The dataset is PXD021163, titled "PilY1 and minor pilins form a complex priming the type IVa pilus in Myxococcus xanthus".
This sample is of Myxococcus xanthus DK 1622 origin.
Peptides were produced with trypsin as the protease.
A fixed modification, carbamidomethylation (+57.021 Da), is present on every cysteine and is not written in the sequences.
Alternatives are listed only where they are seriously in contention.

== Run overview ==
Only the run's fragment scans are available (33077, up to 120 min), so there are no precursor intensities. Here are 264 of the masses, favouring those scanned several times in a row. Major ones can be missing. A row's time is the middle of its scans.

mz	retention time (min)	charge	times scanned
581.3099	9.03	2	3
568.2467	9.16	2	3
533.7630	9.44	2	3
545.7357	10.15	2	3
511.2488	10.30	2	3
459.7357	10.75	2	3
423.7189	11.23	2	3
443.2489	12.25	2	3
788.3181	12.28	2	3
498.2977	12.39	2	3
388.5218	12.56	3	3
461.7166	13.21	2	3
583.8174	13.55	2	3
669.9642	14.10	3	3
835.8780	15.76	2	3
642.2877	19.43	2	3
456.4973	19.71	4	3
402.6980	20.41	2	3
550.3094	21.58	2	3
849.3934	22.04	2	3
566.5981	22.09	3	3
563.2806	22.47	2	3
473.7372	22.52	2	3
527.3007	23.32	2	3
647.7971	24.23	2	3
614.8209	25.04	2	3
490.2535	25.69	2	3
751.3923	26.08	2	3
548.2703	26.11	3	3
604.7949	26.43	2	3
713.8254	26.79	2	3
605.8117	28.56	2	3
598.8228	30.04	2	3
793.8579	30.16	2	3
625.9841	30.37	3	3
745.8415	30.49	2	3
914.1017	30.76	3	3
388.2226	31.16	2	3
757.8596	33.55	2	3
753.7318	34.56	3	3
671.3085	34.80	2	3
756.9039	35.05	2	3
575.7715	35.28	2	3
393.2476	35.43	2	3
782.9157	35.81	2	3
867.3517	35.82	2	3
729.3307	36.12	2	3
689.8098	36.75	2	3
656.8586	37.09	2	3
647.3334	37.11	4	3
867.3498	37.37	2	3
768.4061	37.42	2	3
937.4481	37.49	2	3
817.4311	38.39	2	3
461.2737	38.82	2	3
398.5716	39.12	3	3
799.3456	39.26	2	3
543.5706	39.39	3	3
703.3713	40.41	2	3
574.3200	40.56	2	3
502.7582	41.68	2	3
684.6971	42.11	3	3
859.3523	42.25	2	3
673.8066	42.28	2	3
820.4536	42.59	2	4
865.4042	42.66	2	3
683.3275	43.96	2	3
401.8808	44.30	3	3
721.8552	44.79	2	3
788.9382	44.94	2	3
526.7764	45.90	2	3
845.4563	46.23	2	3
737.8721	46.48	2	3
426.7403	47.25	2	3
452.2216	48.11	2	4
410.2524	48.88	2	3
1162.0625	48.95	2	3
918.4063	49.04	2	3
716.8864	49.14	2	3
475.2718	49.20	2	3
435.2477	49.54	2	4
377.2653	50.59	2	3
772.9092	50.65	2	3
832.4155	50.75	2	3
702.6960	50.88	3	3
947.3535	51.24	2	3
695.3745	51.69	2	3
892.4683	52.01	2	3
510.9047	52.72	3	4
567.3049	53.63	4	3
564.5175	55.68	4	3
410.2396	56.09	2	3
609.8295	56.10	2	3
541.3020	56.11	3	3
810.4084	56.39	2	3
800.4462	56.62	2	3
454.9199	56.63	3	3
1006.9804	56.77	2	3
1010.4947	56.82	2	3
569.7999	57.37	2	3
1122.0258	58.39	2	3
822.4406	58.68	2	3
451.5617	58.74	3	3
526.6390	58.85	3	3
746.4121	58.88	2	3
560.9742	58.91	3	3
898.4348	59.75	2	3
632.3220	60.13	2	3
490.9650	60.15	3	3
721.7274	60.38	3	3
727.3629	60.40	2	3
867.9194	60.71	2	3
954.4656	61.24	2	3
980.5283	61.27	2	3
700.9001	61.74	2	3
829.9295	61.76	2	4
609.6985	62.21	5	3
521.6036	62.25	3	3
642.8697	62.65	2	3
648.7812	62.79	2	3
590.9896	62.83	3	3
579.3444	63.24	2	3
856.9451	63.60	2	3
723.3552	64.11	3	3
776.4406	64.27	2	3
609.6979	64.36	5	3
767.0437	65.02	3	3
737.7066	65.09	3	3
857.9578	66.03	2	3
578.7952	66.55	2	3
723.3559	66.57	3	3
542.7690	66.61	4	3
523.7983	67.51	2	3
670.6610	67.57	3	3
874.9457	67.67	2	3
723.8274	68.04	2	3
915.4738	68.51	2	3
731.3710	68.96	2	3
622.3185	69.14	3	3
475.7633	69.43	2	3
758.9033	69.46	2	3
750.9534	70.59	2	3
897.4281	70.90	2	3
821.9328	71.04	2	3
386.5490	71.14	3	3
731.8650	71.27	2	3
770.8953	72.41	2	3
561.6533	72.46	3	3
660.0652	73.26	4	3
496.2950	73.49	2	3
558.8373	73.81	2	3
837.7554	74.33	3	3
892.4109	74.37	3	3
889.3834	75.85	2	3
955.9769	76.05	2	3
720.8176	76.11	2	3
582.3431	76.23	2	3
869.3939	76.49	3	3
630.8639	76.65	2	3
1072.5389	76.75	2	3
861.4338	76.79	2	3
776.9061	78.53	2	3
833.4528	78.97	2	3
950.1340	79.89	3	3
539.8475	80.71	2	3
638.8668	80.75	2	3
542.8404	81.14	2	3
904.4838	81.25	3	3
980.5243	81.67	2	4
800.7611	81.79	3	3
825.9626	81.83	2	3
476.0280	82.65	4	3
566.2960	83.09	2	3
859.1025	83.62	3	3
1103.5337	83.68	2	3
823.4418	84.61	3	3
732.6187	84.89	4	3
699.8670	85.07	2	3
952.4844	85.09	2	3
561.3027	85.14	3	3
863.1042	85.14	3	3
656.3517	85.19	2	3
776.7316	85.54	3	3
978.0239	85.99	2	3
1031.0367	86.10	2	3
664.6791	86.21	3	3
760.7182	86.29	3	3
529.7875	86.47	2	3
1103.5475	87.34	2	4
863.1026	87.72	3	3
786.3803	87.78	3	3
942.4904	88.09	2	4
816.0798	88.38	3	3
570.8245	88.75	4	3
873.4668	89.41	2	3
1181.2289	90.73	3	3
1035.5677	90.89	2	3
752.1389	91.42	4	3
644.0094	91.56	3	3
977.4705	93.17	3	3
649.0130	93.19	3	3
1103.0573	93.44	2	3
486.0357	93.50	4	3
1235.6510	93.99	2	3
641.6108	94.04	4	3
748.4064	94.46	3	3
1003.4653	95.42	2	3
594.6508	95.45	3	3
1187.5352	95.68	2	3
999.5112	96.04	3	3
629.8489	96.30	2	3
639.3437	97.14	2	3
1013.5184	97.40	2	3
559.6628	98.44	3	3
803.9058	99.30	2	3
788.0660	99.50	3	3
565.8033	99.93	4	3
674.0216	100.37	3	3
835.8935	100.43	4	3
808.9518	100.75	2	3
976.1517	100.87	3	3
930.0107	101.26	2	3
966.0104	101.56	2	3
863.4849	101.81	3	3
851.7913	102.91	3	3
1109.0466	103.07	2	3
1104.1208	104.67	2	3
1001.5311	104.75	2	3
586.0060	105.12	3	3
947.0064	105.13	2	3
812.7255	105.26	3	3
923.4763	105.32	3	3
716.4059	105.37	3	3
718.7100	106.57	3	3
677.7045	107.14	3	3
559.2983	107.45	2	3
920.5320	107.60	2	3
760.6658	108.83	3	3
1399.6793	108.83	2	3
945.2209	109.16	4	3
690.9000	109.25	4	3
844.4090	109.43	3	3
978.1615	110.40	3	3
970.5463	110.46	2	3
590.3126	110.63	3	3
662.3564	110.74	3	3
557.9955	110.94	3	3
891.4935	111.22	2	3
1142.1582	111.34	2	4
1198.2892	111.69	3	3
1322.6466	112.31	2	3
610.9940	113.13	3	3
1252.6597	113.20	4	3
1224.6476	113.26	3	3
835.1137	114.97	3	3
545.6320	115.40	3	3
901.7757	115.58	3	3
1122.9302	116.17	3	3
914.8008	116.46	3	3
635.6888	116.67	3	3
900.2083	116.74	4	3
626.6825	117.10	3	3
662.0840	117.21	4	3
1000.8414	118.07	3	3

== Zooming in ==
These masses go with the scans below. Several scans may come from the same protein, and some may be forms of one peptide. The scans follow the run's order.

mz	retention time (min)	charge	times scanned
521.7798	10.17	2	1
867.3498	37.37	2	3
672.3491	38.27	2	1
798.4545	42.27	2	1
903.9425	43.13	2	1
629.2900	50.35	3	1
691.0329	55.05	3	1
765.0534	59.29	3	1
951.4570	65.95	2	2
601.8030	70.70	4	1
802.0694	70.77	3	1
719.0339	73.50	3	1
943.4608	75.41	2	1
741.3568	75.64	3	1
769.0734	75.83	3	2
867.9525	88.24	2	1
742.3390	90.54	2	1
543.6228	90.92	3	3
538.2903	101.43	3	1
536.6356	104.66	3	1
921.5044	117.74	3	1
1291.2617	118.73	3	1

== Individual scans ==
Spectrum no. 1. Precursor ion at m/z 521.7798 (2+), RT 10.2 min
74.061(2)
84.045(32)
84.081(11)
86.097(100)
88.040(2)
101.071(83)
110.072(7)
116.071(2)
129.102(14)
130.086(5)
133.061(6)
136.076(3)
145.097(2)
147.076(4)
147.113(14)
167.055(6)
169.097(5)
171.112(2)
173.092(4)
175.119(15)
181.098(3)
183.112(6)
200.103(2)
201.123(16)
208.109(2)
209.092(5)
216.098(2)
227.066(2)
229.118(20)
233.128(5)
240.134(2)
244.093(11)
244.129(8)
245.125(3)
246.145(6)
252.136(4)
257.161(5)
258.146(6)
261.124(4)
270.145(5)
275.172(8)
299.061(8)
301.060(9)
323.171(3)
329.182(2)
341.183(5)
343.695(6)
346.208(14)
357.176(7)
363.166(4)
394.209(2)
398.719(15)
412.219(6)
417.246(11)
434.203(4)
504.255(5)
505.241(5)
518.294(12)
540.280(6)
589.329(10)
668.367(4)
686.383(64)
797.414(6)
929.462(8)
Candidates, best first:
1) IDQPATAAQK (0.99)
Peak annotations:
  74.061 imm. T
  84.045 imm. Q-NH3
  84.081 imm. K-NH3
  86.097 imm. L/I
  88.040 imm. D
  101.071 imm. Q
  129.102 y1-H2O
  130.086 y1-NH3
  145.097 internal-AT-CO
  147.113 y1
  169.097 internal-PA
  173.092 internal-AT
  200.103 internal-AQ
  201.123 a2
  216.098 internal-DQ-CO
  229.118 b2
  244.093 internal-DQ
  244.129 internal-ATA
  252.136 internal-PAT-H2O
  257.161 y2-H2O
  258.146 y2-NH3
  270.145 internal-PAT
  275.172 y2
  329.182 a3
  341.183 internal-PATA
  343.695 y7++
  346.208 y3
  357.176 b3
  398.719 y8-H2O++
  412.219 internal-PATAA
  417.246 y4
  518.294 y5
  540.280 internal-PATAAQ
  589.329 y6
  668.367 y7-H2O
  686.383 y7
  797.414 y8-NH3
  929.462 y9

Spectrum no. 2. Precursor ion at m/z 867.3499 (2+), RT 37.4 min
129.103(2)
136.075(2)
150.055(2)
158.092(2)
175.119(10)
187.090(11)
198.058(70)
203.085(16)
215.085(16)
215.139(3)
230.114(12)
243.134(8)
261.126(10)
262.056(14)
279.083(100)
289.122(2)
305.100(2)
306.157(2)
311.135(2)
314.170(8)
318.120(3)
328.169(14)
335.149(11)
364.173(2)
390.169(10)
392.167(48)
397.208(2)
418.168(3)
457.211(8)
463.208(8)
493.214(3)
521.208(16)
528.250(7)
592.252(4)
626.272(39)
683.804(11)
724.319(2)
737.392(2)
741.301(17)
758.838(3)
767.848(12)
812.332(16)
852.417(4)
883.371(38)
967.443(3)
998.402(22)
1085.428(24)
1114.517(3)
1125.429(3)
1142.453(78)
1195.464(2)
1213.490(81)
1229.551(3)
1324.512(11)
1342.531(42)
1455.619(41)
Candidates, best first:
1) MM[+15.9949]LEAGSDAADYQCR (0.85)
2) M[+15.9949]MLEAGSDAADYQCR (0.15)
The fragments leave the site open.
Peak annotations for the first candidate:
  136.075 imm. Y
  158.092 y1-NH3
  175.119 y1
  215.085 b2-CH4SO
  215.139 internal-LE-CO
  243.134 internal-LE
  261.126 internal-M[+15.9949]L
  279.083 b2
  314.170 internal-LEA
  318.120 y2-NH3
  328.169 b3-CH4SO
  335.149 y2
  364.173 a3
  390.169 internal-M[+15.9949]LE
  392.167 b3
  457.211 b4-CH4SO
  463.208 y3
  493.214 a4
  521.208 b4
  528.250 b5-CH4SO
  592.252 b5
  626.272 y4
  741.301 y5
  812.332 y6
  883.371 y7
  998.402 y8
  1085.428 y9
  1125.429 y10-NH3
  1142.453 y10
  1213.490 y11
  1324.512 y12-H2O
  1342.531 y12
  1455.619 y13

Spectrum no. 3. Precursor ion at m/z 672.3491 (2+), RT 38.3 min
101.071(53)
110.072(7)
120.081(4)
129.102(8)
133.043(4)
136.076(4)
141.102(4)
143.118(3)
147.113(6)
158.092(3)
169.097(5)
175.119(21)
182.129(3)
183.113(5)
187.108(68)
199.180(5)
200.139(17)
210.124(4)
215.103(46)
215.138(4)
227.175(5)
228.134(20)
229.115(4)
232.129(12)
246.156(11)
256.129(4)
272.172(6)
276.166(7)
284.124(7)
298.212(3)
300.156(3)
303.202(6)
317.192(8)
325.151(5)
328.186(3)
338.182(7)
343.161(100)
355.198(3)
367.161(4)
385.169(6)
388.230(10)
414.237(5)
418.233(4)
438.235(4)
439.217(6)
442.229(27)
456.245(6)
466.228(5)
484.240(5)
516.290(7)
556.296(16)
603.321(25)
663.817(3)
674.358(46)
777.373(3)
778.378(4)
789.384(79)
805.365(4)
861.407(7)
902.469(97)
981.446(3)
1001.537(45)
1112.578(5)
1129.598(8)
Candidates, best first:
1) DVQVLDASQAAAR (0.90)
Peak annotations:
  101.071 imm. Q
  158.092 y1-NH3
  175.119 y1
  187.108 a2
  200.139 internal-VQ-CO
  215.103 b2
  228.134 internal-VQ
  246.156 y2
  300.156 internal-LDA
  317.192 y3
  325.151 b3-H2O
  328.186 internal-VLD
  343.161 b3
  388.230 y4
  414.237 a4
  442.229 b4
  456.245 internal-QVLD
  516.290 y5
  556.296 y11-H2O++
  603.321 y6
  674.358 y7
  789.384 y8
  902.469 y9
  1001.537 y10
  1112.578 y11-NH3
  1129.598 y11

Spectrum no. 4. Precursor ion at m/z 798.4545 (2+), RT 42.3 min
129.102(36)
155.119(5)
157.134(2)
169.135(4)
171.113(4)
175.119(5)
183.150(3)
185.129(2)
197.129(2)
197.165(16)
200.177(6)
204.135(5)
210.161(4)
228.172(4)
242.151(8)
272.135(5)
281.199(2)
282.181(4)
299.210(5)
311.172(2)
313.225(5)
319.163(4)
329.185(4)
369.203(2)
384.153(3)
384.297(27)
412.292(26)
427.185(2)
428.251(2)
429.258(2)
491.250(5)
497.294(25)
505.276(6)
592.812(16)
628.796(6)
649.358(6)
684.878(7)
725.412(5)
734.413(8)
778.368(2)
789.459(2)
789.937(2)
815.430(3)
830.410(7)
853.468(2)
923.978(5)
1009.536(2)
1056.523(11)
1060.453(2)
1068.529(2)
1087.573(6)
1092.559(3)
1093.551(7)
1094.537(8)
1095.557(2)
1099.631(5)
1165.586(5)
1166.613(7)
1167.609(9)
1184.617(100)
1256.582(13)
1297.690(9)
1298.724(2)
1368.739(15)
Candidates, best first:
1) KVALPSFQLDGHRK (0.99)
Peak annotations:
  129.102 y1-H2O
  157.134 internal-AL-CO
  171.113 internal-VA
  185.129 internal-AL
  200.177 a2
  210.161 b2-H2O
  228.172 b2
  242.151 internal-QL
  281.199 b3-H2O
  282.181 b3-NH3
  299.210 b3
  384.297 a4
  412.292 b4
  497.294 y4
  592.812 y10++
  649.358 y11++
  684.878 y12++
  725.412 y6
  734.413 y13++
  789.459 parent-H2O++
  789.937 parent-NH3++
  853.468 y7
  1087.573 y9
  1099.631 b10
  1166.613 y10-H2O
  1167.609 y10-NH3
  1184.617 y10
  1297.690 y11
  1368.739 y12

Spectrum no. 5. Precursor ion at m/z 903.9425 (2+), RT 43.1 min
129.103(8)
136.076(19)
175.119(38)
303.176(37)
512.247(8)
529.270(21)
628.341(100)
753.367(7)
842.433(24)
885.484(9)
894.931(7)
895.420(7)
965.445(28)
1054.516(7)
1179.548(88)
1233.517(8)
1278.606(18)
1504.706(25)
Candidates, best first:
1) AAYFSGRPDVDVPEQR (0.90)
Peak annotations:
  136.076 imm. Y
  175.119 y1
  303.176 y2
  512.247 y4-NH3
  529.270 y4
  628.341 y5
  753.367 b7
  842.433 y7
  894.931 parent-H2O++
  895.420 parent-NH3++
  965.445 b9
  1054.516 y9
  1179.548 b11
  1278.606 b12
  1504.706 b14

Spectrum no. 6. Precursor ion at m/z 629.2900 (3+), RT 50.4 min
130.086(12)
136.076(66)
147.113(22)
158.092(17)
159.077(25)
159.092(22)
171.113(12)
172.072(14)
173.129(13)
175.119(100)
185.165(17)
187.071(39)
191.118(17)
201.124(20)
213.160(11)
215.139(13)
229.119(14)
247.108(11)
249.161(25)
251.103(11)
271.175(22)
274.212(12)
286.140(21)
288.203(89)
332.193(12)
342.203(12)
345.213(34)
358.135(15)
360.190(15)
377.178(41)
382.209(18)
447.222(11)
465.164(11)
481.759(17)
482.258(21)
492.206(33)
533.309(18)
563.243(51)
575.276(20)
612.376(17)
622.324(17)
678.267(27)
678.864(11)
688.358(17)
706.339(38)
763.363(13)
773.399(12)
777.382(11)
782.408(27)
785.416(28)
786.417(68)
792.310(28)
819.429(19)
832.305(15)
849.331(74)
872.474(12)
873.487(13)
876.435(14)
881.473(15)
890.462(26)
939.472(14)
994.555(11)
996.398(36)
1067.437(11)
Candidates, best first:
1) LKDAYDIAFGNDADSDR (0.99)
Peak annotations:
  136.076 imm. Y
  158.092 y1-NH3
  175.119 y1
  358.135 internal-GNDA
  377.178 y3
  447.222 internal-DIAF
  465.164 internal-DAYD
  492.206 y4
  563.243 y5
  678.267 y6
  706.339 b6
  792.310 y7
  819.429 b7
  832.305 y8-NH3
  849.331 y8
  890.462 b8
  996.398 y9
  1067.437 y10

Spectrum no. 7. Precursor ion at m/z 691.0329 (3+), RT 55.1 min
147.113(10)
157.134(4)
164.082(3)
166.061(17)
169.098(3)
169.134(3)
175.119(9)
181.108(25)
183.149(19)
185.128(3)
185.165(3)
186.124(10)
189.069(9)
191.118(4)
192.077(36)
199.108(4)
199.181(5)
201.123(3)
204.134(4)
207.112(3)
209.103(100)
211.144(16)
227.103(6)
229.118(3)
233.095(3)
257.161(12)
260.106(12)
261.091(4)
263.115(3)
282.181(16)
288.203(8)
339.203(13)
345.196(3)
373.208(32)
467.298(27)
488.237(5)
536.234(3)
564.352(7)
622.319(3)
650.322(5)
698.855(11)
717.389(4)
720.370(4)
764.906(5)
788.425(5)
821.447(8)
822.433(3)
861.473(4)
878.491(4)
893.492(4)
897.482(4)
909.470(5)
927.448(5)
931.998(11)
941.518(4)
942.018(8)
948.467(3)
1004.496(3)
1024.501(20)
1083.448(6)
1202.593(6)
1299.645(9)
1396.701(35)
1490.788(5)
Candidates, best first:
1) AHPLAGKPPPEDFLIDPEK (0.90)
Peak annotations:
  147.113 y1
  181.108 a2
  209.103 b2
  257.161 internal-AGK
  282.181 internal-PLA
  339.203 internal-PLAG
  373.208 y3
  467.298 internal-PLAGK
  488.237 y4
  536.234 internal-PPPED
  564.352 internal-PLAGKP
  650.322 y11++
  698.855 y12++
  861.473 y7
  931.998 y17++
  1202.593 y10
  1299.645 y11
  1396.701 y12

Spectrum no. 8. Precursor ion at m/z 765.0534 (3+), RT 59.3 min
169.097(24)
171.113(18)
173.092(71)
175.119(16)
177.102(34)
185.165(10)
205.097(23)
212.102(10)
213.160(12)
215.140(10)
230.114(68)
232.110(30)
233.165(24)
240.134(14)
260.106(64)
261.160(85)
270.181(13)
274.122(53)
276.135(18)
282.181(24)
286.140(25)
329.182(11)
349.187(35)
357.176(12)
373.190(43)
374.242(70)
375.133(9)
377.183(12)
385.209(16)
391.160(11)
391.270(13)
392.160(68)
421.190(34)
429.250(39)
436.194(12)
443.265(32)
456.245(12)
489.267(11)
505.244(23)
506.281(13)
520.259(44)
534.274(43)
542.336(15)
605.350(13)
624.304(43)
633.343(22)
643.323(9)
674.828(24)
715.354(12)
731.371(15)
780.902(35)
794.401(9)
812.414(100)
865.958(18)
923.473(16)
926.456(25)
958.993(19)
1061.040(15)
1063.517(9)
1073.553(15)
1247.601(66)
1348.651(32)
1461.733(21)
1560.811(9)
Candidates, best first:
1) TAGFADGIVITPSHNPPEDGGIK (0.99)
Peak annotations:
  171.113 internal-GI
  173.092 b2
  177.102 internal-GF-CO
  185.165 internal-IV-CO
  205.097 internal-GF
  212.102 b3-H2O
  213.160 internal-IV
  215.140 internal-IT
  230.114 b3
  270.181 internal-GIV
  276.135 internal-AGF
  286.140 internal-DGI
  349.187 a4
  357.176 internal-ADGI
  374.242 y4
  377.183 b4
  385.209 internal-DGIV
  391.160 internal-GFAD
  436.194 internal-PSHN
  489.267 y5
  624.304 y12++
  674.828 y13++
  731.371 y14++
  780.902 y15++
  794.401 y8-H2O
  812.414 y8
  865.958 y17++
  923.473 y18++
  926.456 y9
  958.993 y19++
  1061.040 y21++
  1063.517 y10
  1247.601 y12
  1348.651 y13
  1461.733 y14
  1560.811 y15

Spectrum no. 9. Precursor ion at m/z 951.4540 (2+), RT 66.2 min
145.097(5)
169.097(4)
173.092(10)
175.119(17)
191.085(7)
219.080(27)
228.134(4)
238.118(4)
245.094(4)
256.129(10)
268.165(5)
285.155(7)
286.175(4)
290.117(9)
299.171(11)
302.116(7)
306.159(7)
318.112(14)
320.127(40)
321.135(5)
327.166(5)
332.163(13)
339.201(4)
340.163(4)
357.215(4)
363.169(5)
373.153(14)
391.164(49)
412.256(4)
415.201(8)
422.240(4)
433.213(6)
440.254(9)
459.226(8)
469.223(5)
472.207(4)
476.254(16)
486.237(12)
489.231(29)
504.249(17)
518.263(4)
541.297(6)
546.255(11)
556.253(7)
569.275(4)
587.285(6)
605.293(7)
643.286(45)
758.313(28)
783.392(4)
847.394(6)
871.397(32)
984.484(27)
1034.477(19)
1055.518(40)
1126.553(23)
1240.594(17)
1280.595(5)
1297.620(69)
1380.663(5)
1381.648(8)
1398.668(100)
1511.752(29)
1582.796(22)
Candidates, best first:
1) TAM[+15.9949]ALTGNAALLDSSYMR (0.90)
Peak annotations:
  145.097 a2
  173.092 b2
  175.119 y1
  191.085 internal-AM[+15.9949]-CO
  219.080 internal-AM[+15.9949]
  256.129 b3-CH4SO
  268.165 internal-ALT-H2O
  286.175 internal-ALT
  290.117 internal-AM[+15.9949]A
  302.116 b3-H2O
  306.159 y2
  320.127 b3
  327.166 b4-CH4SO
  332.163 internal-M[+15.9949]AL
  363.169 a4
  373.153 b4-H2O
  391.164 b4
  433.213 internal-M[+15.9949]ALT
  469.223 y3
  476.254 a5
  486.237 b5-H2O
  504.249 b5
  541.297 b6-CH4SO
  556.253 y4
  587.285 b6-H2O
  605.293 b6
  643.286 y5
  758.313 y6
  847.394 b9
  871.397 y7
  984.484 y8
  1055.518 y9
  1126.553 y10
  1240.594 y11
  1280.595 y12-NH3
  1297.620 y12
  1380.663 y13-H2O
  1381.648 y13-NH3
  1398.668 y13
  1511.752 y14
  1582.796 y15

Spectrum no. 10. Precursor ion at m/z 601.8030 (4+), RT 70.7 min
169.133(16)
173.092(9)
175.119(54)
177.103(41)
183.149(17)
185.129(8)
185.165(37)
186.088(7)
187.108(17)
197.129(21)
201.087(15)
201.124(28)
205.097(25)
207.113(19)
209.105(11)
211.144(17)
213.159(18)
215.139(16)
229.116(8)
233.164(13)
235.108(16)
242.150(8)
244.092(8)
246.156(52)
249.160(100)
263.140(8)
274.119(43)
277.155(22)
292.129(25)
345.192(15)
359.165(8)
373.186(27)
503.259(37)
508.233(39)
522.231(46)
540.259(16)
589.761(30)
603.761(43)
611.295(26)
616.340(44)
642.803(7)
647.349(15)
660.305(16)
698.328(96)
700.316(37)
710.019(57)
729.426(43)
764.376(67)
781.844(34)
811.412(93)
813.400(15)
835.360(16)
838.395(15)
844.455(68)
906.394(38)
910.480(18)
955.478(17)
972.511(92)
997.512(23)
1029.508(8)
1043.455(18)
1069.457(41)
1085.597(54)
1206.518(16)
Candidates, best first:
1) IYAESFRDEAHLQDILQEAR (0.99)
Peak annotations:
  175.119 y1
  246.156 y2
  249.160 a2
  277.155 b2
  503.259 y4
  616.340 y5
  647.349 y11++
  660.305 b11++
  710.019 y18+++
  729.426 y6
  764.376 y19+++
  838.395 b14++
  844.455 y7
  955.478 y8-NH3
  972.511 y8
  1085.597 y9

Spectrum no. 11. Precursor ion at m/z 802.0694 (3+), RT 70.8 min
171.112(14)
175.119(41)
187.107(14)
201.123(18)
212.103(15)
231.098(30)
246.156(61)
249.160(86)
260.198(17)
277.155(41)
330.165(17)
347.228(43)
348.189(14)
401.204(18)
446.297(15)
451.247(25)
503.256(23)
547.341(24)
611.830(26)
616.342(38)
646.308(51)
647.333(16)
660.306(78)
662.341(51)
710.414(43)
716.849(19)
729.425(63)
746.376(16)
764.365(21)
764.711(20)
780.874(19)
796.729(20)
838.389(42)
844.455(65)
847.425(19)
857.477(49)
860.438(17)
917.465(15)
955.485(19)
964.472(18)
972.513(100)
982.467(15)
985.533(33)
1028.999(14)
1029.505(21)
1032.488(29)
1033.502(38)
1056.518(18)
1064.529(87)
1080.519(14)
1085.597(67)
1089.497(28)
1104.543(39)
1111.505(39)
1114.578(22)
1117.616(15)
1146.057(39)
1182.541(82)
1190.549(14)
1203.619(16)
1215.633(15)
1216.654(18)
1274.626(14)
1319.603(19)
The same neutral mass as scan 10, in a different charge state and at about the same time. The peaks in common include scan 10's y1, y2, y4, y5, y6, y7, y8 and y9.
Candidates, best first:
1) IYAESFRDEAHLQDILQEAR (0.99)
Peak annotations:
  175.119 y1
  246.156 y2
  249.160 a2
  277.155 b2
  348.189 b3
  503.256 y4
  611.830 y10++
  616.342 y5
  660.306 b11++
  716.849 b12++
  729.425 y6
  780.874 b13++
  838.389 b14++
  844.455 y7
  847.425 y14++
  955.485 y8-NH3
  972.513 y8
  982.467 b8
  1028.999 y17++
  1029.505 y17++ 13C
  1064.529 y18++
  1085.597 y9
  1111.505 b9
  1146.057 y19++
  1182.541 b10
  1319.603 b11
Likely co-fragmented peptide: FFRPNPTGDGTTEQFYTVSIK (3+), giving y2 260.198, y3 347.228, y4 446.297, b3 451.247, b5 662.341, y7 857.477, b7 860.438, b8 917.465, y8 985.533, b9 1032.488, y9 1114.578, y10 1215.633

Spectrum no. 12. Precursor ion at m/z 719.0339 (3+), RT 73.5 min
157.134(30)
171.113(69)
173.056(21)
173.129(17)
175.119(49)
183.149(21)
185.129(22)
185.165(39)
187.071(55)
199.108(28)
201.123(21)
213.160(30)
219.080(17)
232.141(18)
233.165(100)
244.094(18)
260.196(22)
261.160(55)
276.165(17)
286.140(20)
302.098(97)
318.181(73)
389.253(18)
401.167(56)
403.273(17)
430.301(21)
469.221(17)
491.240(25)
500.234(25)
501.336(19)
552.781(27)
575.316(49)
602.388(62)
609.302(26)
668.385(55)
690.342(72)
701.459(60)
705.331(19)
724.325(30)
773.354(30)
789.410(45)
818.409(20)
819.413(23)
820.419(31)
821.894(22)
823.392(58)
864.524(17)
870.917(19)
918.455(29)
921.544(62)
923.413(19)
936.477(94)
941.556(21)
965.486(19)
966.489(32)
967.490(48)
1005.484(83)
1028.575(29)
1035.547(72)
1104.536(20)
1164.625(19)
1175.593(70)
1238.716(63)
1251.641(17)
Candidates, best first:
1) VLAM[+15.9949]DGTSISGGEGYVTAGLLK (0.90)
Peak annotations:
  185.165 a2
  213.160 b2
  260.196 y2
  430.301 y4
  501.336 y5
  602.388 y6
  701.459 y7
  773.354 b8-H2O
  864.524 y8
  921.544 y9
  1164.625 y12
  1251.641 y13

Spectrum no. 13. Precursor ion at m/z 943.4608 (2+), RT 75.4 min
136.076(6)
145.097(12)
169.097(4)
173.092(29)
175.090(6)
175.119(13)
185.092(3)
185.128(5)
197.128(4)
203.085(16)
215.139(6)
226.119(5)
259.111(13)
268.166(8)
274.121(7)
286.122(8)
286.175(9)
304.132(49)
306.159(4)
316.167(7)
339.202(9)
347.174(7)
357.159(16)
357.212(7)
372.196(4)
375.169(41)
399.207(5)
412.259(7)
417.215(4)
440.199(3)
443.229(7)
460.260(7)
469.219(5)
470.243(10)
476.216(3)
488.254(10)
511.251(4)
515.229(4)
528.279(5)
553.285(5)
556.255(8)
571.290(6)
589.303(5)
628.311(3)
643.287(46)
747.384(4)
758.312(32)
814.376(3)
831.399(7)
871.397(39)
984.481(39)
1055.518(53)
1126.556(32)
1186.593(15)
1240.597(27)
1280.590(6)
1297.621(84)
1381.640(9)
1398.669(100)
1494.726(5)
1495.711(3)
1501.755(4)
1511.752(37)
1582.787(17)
Relative to scan 9, this peptide measures about 15.99 Da lighter. Recurring here: that scan's y8, y9, y10, y11, y12, y13, y14 and y15. Moved by the same mass: scan 9's b3 to 304.132, b4 to 375.169, b5 to 488.254, b6 to 589.303, b9 to 831.399.
Candidates, best first:
1) TAMALTGNAALLDSSYMR (0.99)
Peak annotations:
  136.076 imm. Y
  145.097 a2
  173.092 b2
  175.090 internal-AM-CO
  175.119 y1
  185.128 internal-AL
  197.128 internal-LT-H2O
  203.085 internal-AM
  215.139 internal-LT
  268.166 internal-ALT-H2O
  274.121 internal-AMA
  286.122 b3-H2O
  286.175 internal-ALT
  304.132 b3
  306.159 y2
  316.167 internal-MAL
  347.174 a4
  357.159 b4-H2O
  375.169 b4
  417.215 internal-MALT
  460.260 a5
  469.219 y3
  470.243 b5-H2O
  488.254 b5
  556.255 y4
  571.290 b6-H2O
  589.303 b6
  628.311 b7-H2O
  643.287 y5
  758.312 y6
  814.376 b9-NH3
  831.399 b9
  871.397 y7
  984.481 y8
  1055.518 y9
  1126.556 y10
  1240.597 y11
  1280.590 y12-NH3
  1297.621 y12
  1381.640 y13-NH3
  1398.669 y13
  1494.726 y14-NH3
  1511.752 y14
  1582.787 y15

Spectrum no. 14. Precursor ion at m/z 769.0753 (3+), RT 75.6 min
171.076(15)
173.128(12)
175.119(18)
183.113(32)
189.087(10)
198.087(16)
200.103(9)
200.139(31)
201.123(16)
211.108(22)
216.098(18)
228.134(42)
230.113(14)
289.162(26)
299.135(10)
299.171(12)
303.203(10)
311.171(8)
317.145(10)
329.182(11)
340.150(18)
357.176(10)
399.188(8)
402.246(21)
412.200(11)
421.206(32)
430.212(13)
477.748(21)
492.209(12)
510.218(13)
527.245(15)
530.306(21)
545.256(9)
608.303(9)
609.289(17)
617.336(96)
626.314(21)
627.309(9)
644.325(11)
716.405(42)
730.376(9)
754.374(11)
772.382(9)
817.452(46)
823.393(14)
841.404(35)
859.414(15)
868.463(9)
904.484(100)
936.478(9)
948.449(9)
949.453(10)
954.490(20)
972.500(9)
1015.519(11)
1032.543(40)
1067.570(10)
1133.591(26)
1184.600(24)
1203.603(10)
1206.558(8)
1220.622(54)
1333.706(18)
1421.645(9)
Candidates, best first:
1) QVESTVQSLLSTQSTVSQLNR (0.99)
Peak annotations:
  171.076 internal-ST-H2O
  173.128 internal-TV-CO
  175.119 y1
  183.113 internal-TV-H2O
  189.087 internal-ST
  198.087 internal-QS-H2O
  200.139 a2
  201.123 internal-TV
  211.108 b2-NH3
  216.098 internal-QS
  228.134 b2
  230.113 internal-TQ
  289.162 y2
  299.135 internal-STQ-H2O
  317.145 internal-STQ
  329.182 a3
  340.150 b3-NH3
  357.176 b3
  402.246 y3
  527.245 b5-H2O
  530.306 y4
  545.256 b5
  617.336 y5
  626.314 b6-H2O
  644.325 b6
  716.405 y6
  754.374 b7-H2O
  772.382 b7
  817.452 y7
  841.404 b8-H2O
  859.414 b8
  904.484 y8
  954.490 b9-H2O
  972.500 b9
  1015.519 y9-NH3
  1032.543 y9
  1067.570 b10-H2O
  1133.591 y10
  1203.603 y11-NH3
  1220.622 y11
  1333.706 y12

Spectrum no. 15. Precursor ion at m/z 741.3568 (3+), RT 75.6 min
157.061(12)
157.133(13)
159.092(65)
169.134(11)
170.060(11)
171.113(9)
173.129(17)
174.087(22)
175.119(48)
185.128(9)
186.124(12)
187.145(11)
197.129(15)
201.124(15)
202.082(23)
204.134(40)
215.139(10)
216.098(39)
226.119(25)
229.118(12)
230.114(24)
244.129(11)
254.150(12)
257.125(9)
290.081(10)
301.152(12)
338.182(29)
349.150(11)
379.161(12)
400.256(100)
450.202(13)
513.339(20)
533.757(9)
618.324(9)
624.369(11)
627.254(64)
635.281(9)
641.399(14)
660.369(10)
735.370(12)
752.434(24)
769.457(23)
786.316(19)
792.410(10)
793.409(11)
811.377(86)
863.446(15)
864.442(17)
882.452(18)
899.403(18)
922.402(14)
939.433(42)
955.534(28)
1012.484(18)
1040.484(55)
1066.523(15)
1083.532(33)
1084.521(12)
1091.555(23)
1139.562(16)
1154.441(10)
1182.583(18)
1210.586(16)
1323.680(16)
Candidates, best first:
1) NSFNEGHILAVTQAICEYR (0.99)
Peak annotations:
  157.133 internal-LA-CO
  171.113 internal-AV
  173.129 internal-VT-CO
  174.087 a2
  175.119 y1
  185.128 internal-LA
  201.124 internal-VT
  202.082 b2
  230.114 internal-TQ
  290.081 internal-CE
  301.152 internal-TQA
  338.182 y2
  349.150 b3
  450.202 b8++
  533.757 b10-NH3++
  627.254 y4
  786.316 b7
  811.377 y6
  899.403 b8
  922.402 y7-NH3
  939.433 y7
  1012.484 b9
  1040.484 y8
  1083.532 b10
  1139.562 y9
  1182.583 b11
  1210.586 y10
  1323.680 y11

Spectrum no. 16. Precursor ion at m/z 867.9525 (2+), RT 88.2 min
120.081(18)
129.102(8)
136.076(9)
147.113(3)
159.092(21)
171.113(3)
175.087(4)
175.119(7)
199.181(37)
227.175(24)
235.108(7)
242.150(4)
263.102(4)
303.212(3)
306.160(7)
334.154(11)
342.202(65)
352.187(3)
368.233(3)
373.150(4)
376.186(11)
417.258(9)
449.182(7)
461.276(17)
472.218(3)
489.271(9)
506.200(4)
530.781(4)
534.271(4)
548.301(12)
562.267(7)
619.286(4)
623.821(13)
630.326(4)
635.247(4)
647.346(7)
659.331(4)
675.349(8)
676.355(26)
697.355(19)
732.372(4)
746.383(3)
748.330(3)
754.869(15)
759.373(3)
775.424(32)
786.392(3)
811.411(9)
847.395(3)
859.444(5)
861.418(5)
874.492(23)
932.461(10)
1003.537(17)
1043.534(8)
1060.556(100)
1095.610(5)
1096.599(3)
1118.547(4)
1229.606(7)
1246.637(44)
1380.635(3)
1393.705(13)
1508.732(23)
Candidates, best first:
1) ILDFWGEVVQMNRK (0.99)
Peak annotations:
  120.081 imm. F
  129.102 y1-H2O
  147.113 y1
  159.092 imm. W
  199.181 a2
  227.175 b2
  235.108 internal-DF-CO
  263.102 internal-DF
  303.212 y2
  306.160 internal-FW-CO
  334.154 internal-FW
  342.202 b3
  373.150 internal-WGE
  376.186 internal-LDF
  417.258 y3
  449.182 internal-DFW
  461.276 a4
  472.218 internal-WGEV
  489.271 b4
  506.200 internal-DFWG
  530.781 y9++
  548.301 y4
  562.267 internal-LDFW
  623.821 y10++
  659.331 y5-NH3
  675.349 b5
  676.355 y5
  697.355 y11++
  732.372 b6
  754.869 y12++
  775.424 y6
  786.392 b13-NH3++
  811.411 y13++
  859.444 parent-NH3++
  861.418 b7
  874.492 y7
  1003.537 y8
  1043.534 y9-NH3
  1060.556 y9
  1229.606 y10-NH3
  1246.637 y10
  1393.705 y11
  1508.732 y12

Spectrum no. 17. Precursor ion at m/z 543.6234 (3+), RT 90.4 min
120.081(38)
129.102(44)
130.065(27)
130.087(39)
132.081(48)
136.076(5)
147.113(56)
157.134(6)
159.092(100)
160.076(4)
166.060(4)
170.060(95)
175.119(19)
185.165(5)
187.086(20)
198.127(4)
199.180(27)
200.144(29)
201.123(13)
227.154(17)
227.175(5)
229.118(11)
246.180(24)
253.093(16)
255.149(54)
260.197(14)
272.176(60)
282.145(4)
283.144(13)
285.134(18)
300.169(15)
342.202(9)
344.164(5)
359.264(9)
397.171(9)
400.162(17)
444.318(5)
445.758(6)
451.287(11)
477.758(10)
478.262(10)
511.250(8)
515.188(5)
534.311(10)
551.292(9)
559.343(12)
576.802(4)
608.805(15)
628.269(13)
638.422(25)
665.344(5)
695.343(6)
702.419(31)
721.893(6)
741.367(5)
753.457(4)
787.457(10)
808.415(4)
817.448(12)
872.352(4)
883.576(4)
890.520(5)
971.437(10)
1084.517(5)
Candidates, best first:
1) WLLDFHDPM[+15.9949]VLVK (0.99)
Peak annotations:
  120.081 imm. F
  129.102 y1-H2O
  130.087 y1-NH3
  147.113 y1
  159.092 imm. W
  246.180 y2
  272.176 a2
  300.169 b2
  342.202 internal-LLD
  344.164 internal-PM[+15.9949]V
  359.264 y3
  400.162 internal-DFH
  445.758 y8-CH4SO++
  477.758 y8++
  478.262 y8++ 13C
  515.188 internal-DFHD
  551.292 y9++
  576.802 y10-CH4SO++
  608.805 y10++
  638.422 y6-CH4SO
  665.344 y11++
  702.419 y6
  721.893 y12++
  817.448 y7

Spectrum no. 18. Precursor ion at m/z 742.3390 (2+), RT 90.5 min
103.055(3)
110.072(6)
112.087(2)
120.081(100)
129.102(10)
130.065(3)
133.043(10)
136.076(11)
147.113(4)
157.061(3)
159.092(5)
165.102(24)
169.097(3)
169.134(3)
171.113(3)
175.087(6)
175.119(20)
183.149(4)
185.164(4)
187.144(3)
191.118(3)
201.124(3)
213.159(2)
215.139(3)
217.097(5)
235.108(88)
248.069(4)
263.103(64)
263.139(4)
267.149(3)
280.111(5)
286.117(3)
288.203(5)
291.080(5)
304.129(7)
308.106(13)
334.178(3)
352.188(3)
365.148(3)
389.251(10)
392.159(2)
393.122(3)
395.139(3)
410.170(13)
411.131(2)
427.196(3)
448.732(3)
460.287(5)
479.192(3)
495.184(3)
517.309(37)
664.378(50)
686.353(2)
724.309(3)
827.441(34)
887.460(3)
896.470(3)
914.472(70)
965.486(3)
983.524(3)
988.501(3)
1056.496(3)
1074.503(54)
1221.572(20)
Candidates, best first:
1) DFFCSYFGATLR (0.99)
Peak annotations:
  112.087 imm. R-NH3
  120.081 imm. F
  133.043 imm. C(cam)
  136.076 imm. Y
  175.119 y1
  187.144 internal-TL-CO
  215.139 internal-TL
  235.108 a2
  248.069 internal-CS
  263.103 b2
  280.111 internal-FC-CO
  288.203 y2
  308.106 internal-FC
  389.251 y3
  392.159 b3-H2O
  393.122 internal-CSY-H2O
  395.139 internal-FCS
  410.170 b3
  411.131 internal-CSY
  448.732 y8-H2O++
  460.287 y4
  517.309 y5
  664.378 y6
  827.441 y7
  896.470 y8-H2O
  914.472 y8
  1056.496 y9-H2O
  1074.503 y9
  1221.572 y10

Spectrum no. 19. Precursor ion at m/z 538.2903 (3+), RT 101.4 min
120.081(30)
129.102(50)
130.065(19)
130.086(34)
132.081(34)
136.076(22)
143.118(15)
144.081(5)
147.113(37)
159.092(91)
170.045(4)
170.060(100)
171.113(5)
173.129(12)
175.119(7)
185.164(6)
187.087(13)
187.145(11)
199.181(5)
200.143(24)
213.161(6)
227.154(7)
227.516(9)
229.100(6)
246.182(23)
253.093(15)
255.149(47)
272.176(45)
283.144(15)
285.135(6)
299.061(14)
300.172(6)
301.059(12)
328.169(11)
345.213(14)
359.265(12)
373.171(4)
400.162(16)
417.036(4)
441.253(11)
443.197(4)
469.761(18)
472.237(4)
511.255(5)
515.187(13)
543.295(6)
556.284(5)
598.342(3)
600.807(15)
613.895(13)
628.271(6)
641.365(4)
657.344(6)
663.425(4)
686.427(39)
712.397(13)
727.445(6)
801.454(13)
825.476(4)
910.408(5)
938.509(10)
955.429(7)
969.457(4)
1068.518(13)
Compared with scan 17, the neutral mass is about 16.00 Da lighter. Recurring here: that scan's b2, y1, y2 and y3. Moved by the same mass, divided by the ion's charge: scan 17's y6 to 686.427, y7 to 801.454, y8++ to 469.761, y9++ to 543.295, y10++ to 600.807.
Candidates, best first:
1) WLLDFHDPMVLVK (0.99)
Peak annotations:
  120.081 imm. F
  129.102 y1-H2O
  130.086 y1-NH3
  147.113 y1
  159.092 imm. W
  246.182 y2
  272.176 a2
  300.172 b2
  328.169 internal-PMV
  359.265 y3
  400.162 internal-DFH
  441.253 internal-PMVL
  443.197 internal-DPMV
  469.761 y8++
  515.187 internal-DFHD
  543.295 y9++
  600.807 y10++
  657.344 y11++
  686.427 y6
  801.454 y7
  938.509 y8

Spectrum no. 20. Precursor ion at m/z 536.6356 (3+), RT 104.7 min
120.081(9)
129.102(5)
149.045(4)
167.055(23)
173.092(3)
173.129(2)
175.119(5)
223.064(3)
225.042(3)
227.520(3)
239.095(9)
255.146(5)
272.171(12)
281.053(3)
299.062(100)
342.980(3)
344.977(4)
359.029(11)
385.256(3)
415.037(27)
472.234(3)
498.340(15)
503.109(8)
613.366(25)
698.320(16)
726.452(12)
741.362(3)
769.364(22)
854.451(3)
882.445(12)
Candidates, best first:
1) RWEPEALLDLIPR (0.99)
Peak annotations:
  175.119 y1
  255.146 y2-NH3
  272.171 y2
  385.256 y3
  472.234 b3
  498.340 y4
  613.366 y5
  698.320 b5
  726.452 y6
  769.364 b6
  854.451 a7
  882.445 b7

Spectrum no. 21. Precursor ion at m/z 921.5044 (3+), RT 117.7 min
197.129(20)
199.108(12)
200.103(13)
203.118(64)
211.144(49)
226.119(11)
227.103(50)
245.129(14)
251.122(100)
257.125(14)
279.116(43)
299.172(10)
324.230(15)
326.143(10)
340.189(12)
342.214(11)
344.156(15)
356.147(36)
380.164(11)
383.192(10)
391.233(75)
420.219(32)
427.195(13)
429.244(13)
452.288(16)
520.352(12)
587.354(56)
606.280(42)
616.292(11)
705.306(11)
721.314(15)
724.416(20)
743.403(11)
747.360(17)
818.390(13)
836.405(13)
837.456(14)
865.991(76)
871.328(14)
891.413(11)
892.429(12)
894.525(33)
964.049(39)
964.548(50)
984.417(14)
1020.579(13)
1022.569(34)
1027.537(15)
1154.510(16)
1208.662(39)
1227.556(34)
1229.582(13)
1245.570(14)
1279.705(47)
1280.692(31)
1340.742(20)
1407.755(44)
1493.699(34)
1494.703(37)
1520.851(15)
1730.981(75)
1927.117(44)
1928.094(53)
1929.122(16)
Candidates, best first:
1) FMTSGGAALPVPLIQAWQAVHPVPFK (0.99)
Peak annotations:
  197.129 internal-PV
  200.103 internal-QA
  211.144 internal-LP
  245.129 internal-PF
  251.122 a2
  257.125 internal-GGAA
  279.116 b2
  299.172 internal-QAV
  324.230 internal-PLI
  380.164 b3
  391.233 y3
  452.288 internal-PLIQ
  520.352 internal-PVPLI
  587.354 y5
  705.306 b8-H2O
  724.416 y6
  818.390 b9-H2O
  836.405 b9
  865.991 y15++
  894.525 y8
  964.049 y17++
  964.548 y17++ 13C
  1020.579 y18++
  1022.569 y9
  1208.662 y10
  1279.705 y11
  1407.755 y12
  1520.851 y13
  1730.981 y15
  1927.117 y17

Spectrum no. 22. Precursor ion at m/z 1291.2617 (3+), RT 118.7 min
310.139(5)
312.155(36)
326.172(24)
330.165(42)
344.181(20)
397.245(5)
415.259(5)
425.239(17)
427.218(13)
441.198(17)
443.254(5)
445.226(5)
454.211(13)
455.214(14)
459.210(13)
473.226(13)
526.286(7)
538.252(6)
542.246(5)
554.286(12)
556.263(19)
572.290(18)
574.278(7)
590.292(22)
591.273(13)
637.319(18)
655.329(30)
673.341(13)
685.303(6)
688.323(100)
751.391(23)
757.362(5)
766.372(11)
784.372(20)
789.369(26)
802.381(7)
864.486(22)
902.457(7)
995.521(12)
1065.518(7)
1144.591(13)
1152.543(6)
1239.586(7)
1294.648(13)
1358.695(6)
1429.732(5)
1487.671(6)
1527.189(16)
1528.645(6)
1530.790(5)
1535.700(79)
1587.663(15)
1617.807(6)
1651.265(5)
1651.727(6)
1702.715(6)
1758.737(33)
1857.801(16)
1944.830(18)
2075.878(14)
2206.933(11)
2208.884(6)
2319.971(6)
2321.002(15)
Candidates, best first:
1) VETLETEPPDLTNILMMSVGNGCMSSYLTPHFCK (0.99)
Peak annotations:
  310.139 internal-PPD
  312.155 b3-H2O
  326.172 internal-PDL
  330.165 b3
  344.181 internal-ETL
  425.239 b4-H2O
  427.218 internal-PDLT
  443.254 b4
  445.226 internal-TLET
  454.211 y3
  473.226 internal-ETLE
  554.286 b5-H2O
  572.290 b5
  591.273 y4
  655.329 b6-H2O
  673.341 b6
  688.323 y5
  784.372 b7-H2O
  789.369 y6
  802.381 b7
  902.457 y7
  1065.518 y8
  1152.543 y9
  1239.586 y10
  1527.189 y27-NH3++
  1535.700 y27++
  1587.663 y13
  1758.737 y15
  1857.801 y16
  1944.830 y17
  2075.878 y18
  2206.933 y19
  2319.971 y20

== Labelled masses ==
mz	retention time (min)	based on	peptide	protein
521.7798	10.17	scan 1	IDQPATAAQK	pgm
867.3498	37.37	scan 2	MM[+15.9949]LEAGSDAADYQCR (site uncertain)	Patatin-like phospholipase family protein (Q1D4F3)
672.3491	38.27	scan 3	DVQVLDASQAAAR	-
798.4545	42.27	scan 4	KVALPSFQLDGHRK	Patatin-like phospholipase family protein (Q1D4F3)
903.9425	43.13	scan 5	AAYFSGRPDVDVPEQR	pgm
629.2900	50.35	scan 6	LKDAYDIAFGNDADSDR	pgm
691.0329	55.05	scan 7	AHPLAGKPPPEDFLIDPEK	pgm
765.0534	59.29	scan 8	TAGFADGIVITPSHNPPEDGGIK	pgm
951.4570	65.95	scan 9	TAM[+15.9949]ALTGNAALLDSSYMR	Patatin-like phospholipase family protein (Q1D4F3)
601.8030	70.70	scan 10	IYAESFRDEAHLQDILQEAR	pgm
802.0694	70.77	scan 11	IYAESFRDEAHLQDILQEAR	pgm
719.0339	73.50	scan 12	VLAM[+15.9949]DGTSISGGEGYVTAGLLK	Patatin-like phospholipase family protein (Q1D4F3)
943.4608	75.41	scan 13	TAMALTGNAALLDSSYMR	Patatin-like phospholipase family protein (Q1D4F3)
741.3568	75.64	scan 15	NSFNEGHILAVTQAICEYR	pgm
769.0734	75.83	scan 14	QVESTVQSLLSTQSTVSQLNR	Patatin-like phospholipase family protein (Q1D4F3)
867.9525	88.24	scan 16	ILDFWGEVVQMNRK	Patatin-like phospholipase family protein (Q1D4F3)
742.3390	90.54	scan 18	DFFCSYFGATLR	Patatin-like phospholipase family protein (Q1D4F3)
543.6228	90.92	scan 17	WLLDFHDPM[+15.9949]VLVK	Patatin-like phospholipase family protein (Q1D4F3)
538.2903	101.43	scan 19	WLLDFHDPMVLVK	Patatin-like phospholipase family protein (Q1D4F3)
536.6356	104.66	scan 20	RWEPEALLDLIPR	Long-chain-fatty-acid-CoA ligase (Q1DFS5)
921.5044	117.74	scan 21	FMTSGGAALPVPLIQAWQAVHPVPFK	Long-chain-fatty-acid-CoA ligase (Q1DFS5)
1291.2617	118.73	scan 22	VETLETEPPDLTNILMMSVGNGCMSSYLTPHFCK	Patatin-like phospholipase family protein (Q1D4F3)

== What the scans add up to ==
- Scans 1, 5, 6, 7, 8, 10, 11 and 15: 7 peptides of Phosphoglucomutase (pgm, Q1D2S8). These scans cover residues 2-20, 23-38, 53-71, 132-154, 291-307, 447-456 and 516-535 of its 545 residues.
- Scans 2, 4, 9, 12, 13, 14, 16, 17, 18, 19 and 22: 9 peptides of Patatin-like phospholipase family protein (MXAN_4295, Q1D4F3). These scans cover residues 5-26, 74-87, 94-123, 130-143, 226-259, 269-296 and 321-341 of its 359 residues.
- Scans 20 and 21: 2 peptides of Long-chain-fatty-acid-CoA ligase (MXAN_0216, Q1DFS5). These scans cover residues 238-250 and 282-307 of its 519 residues.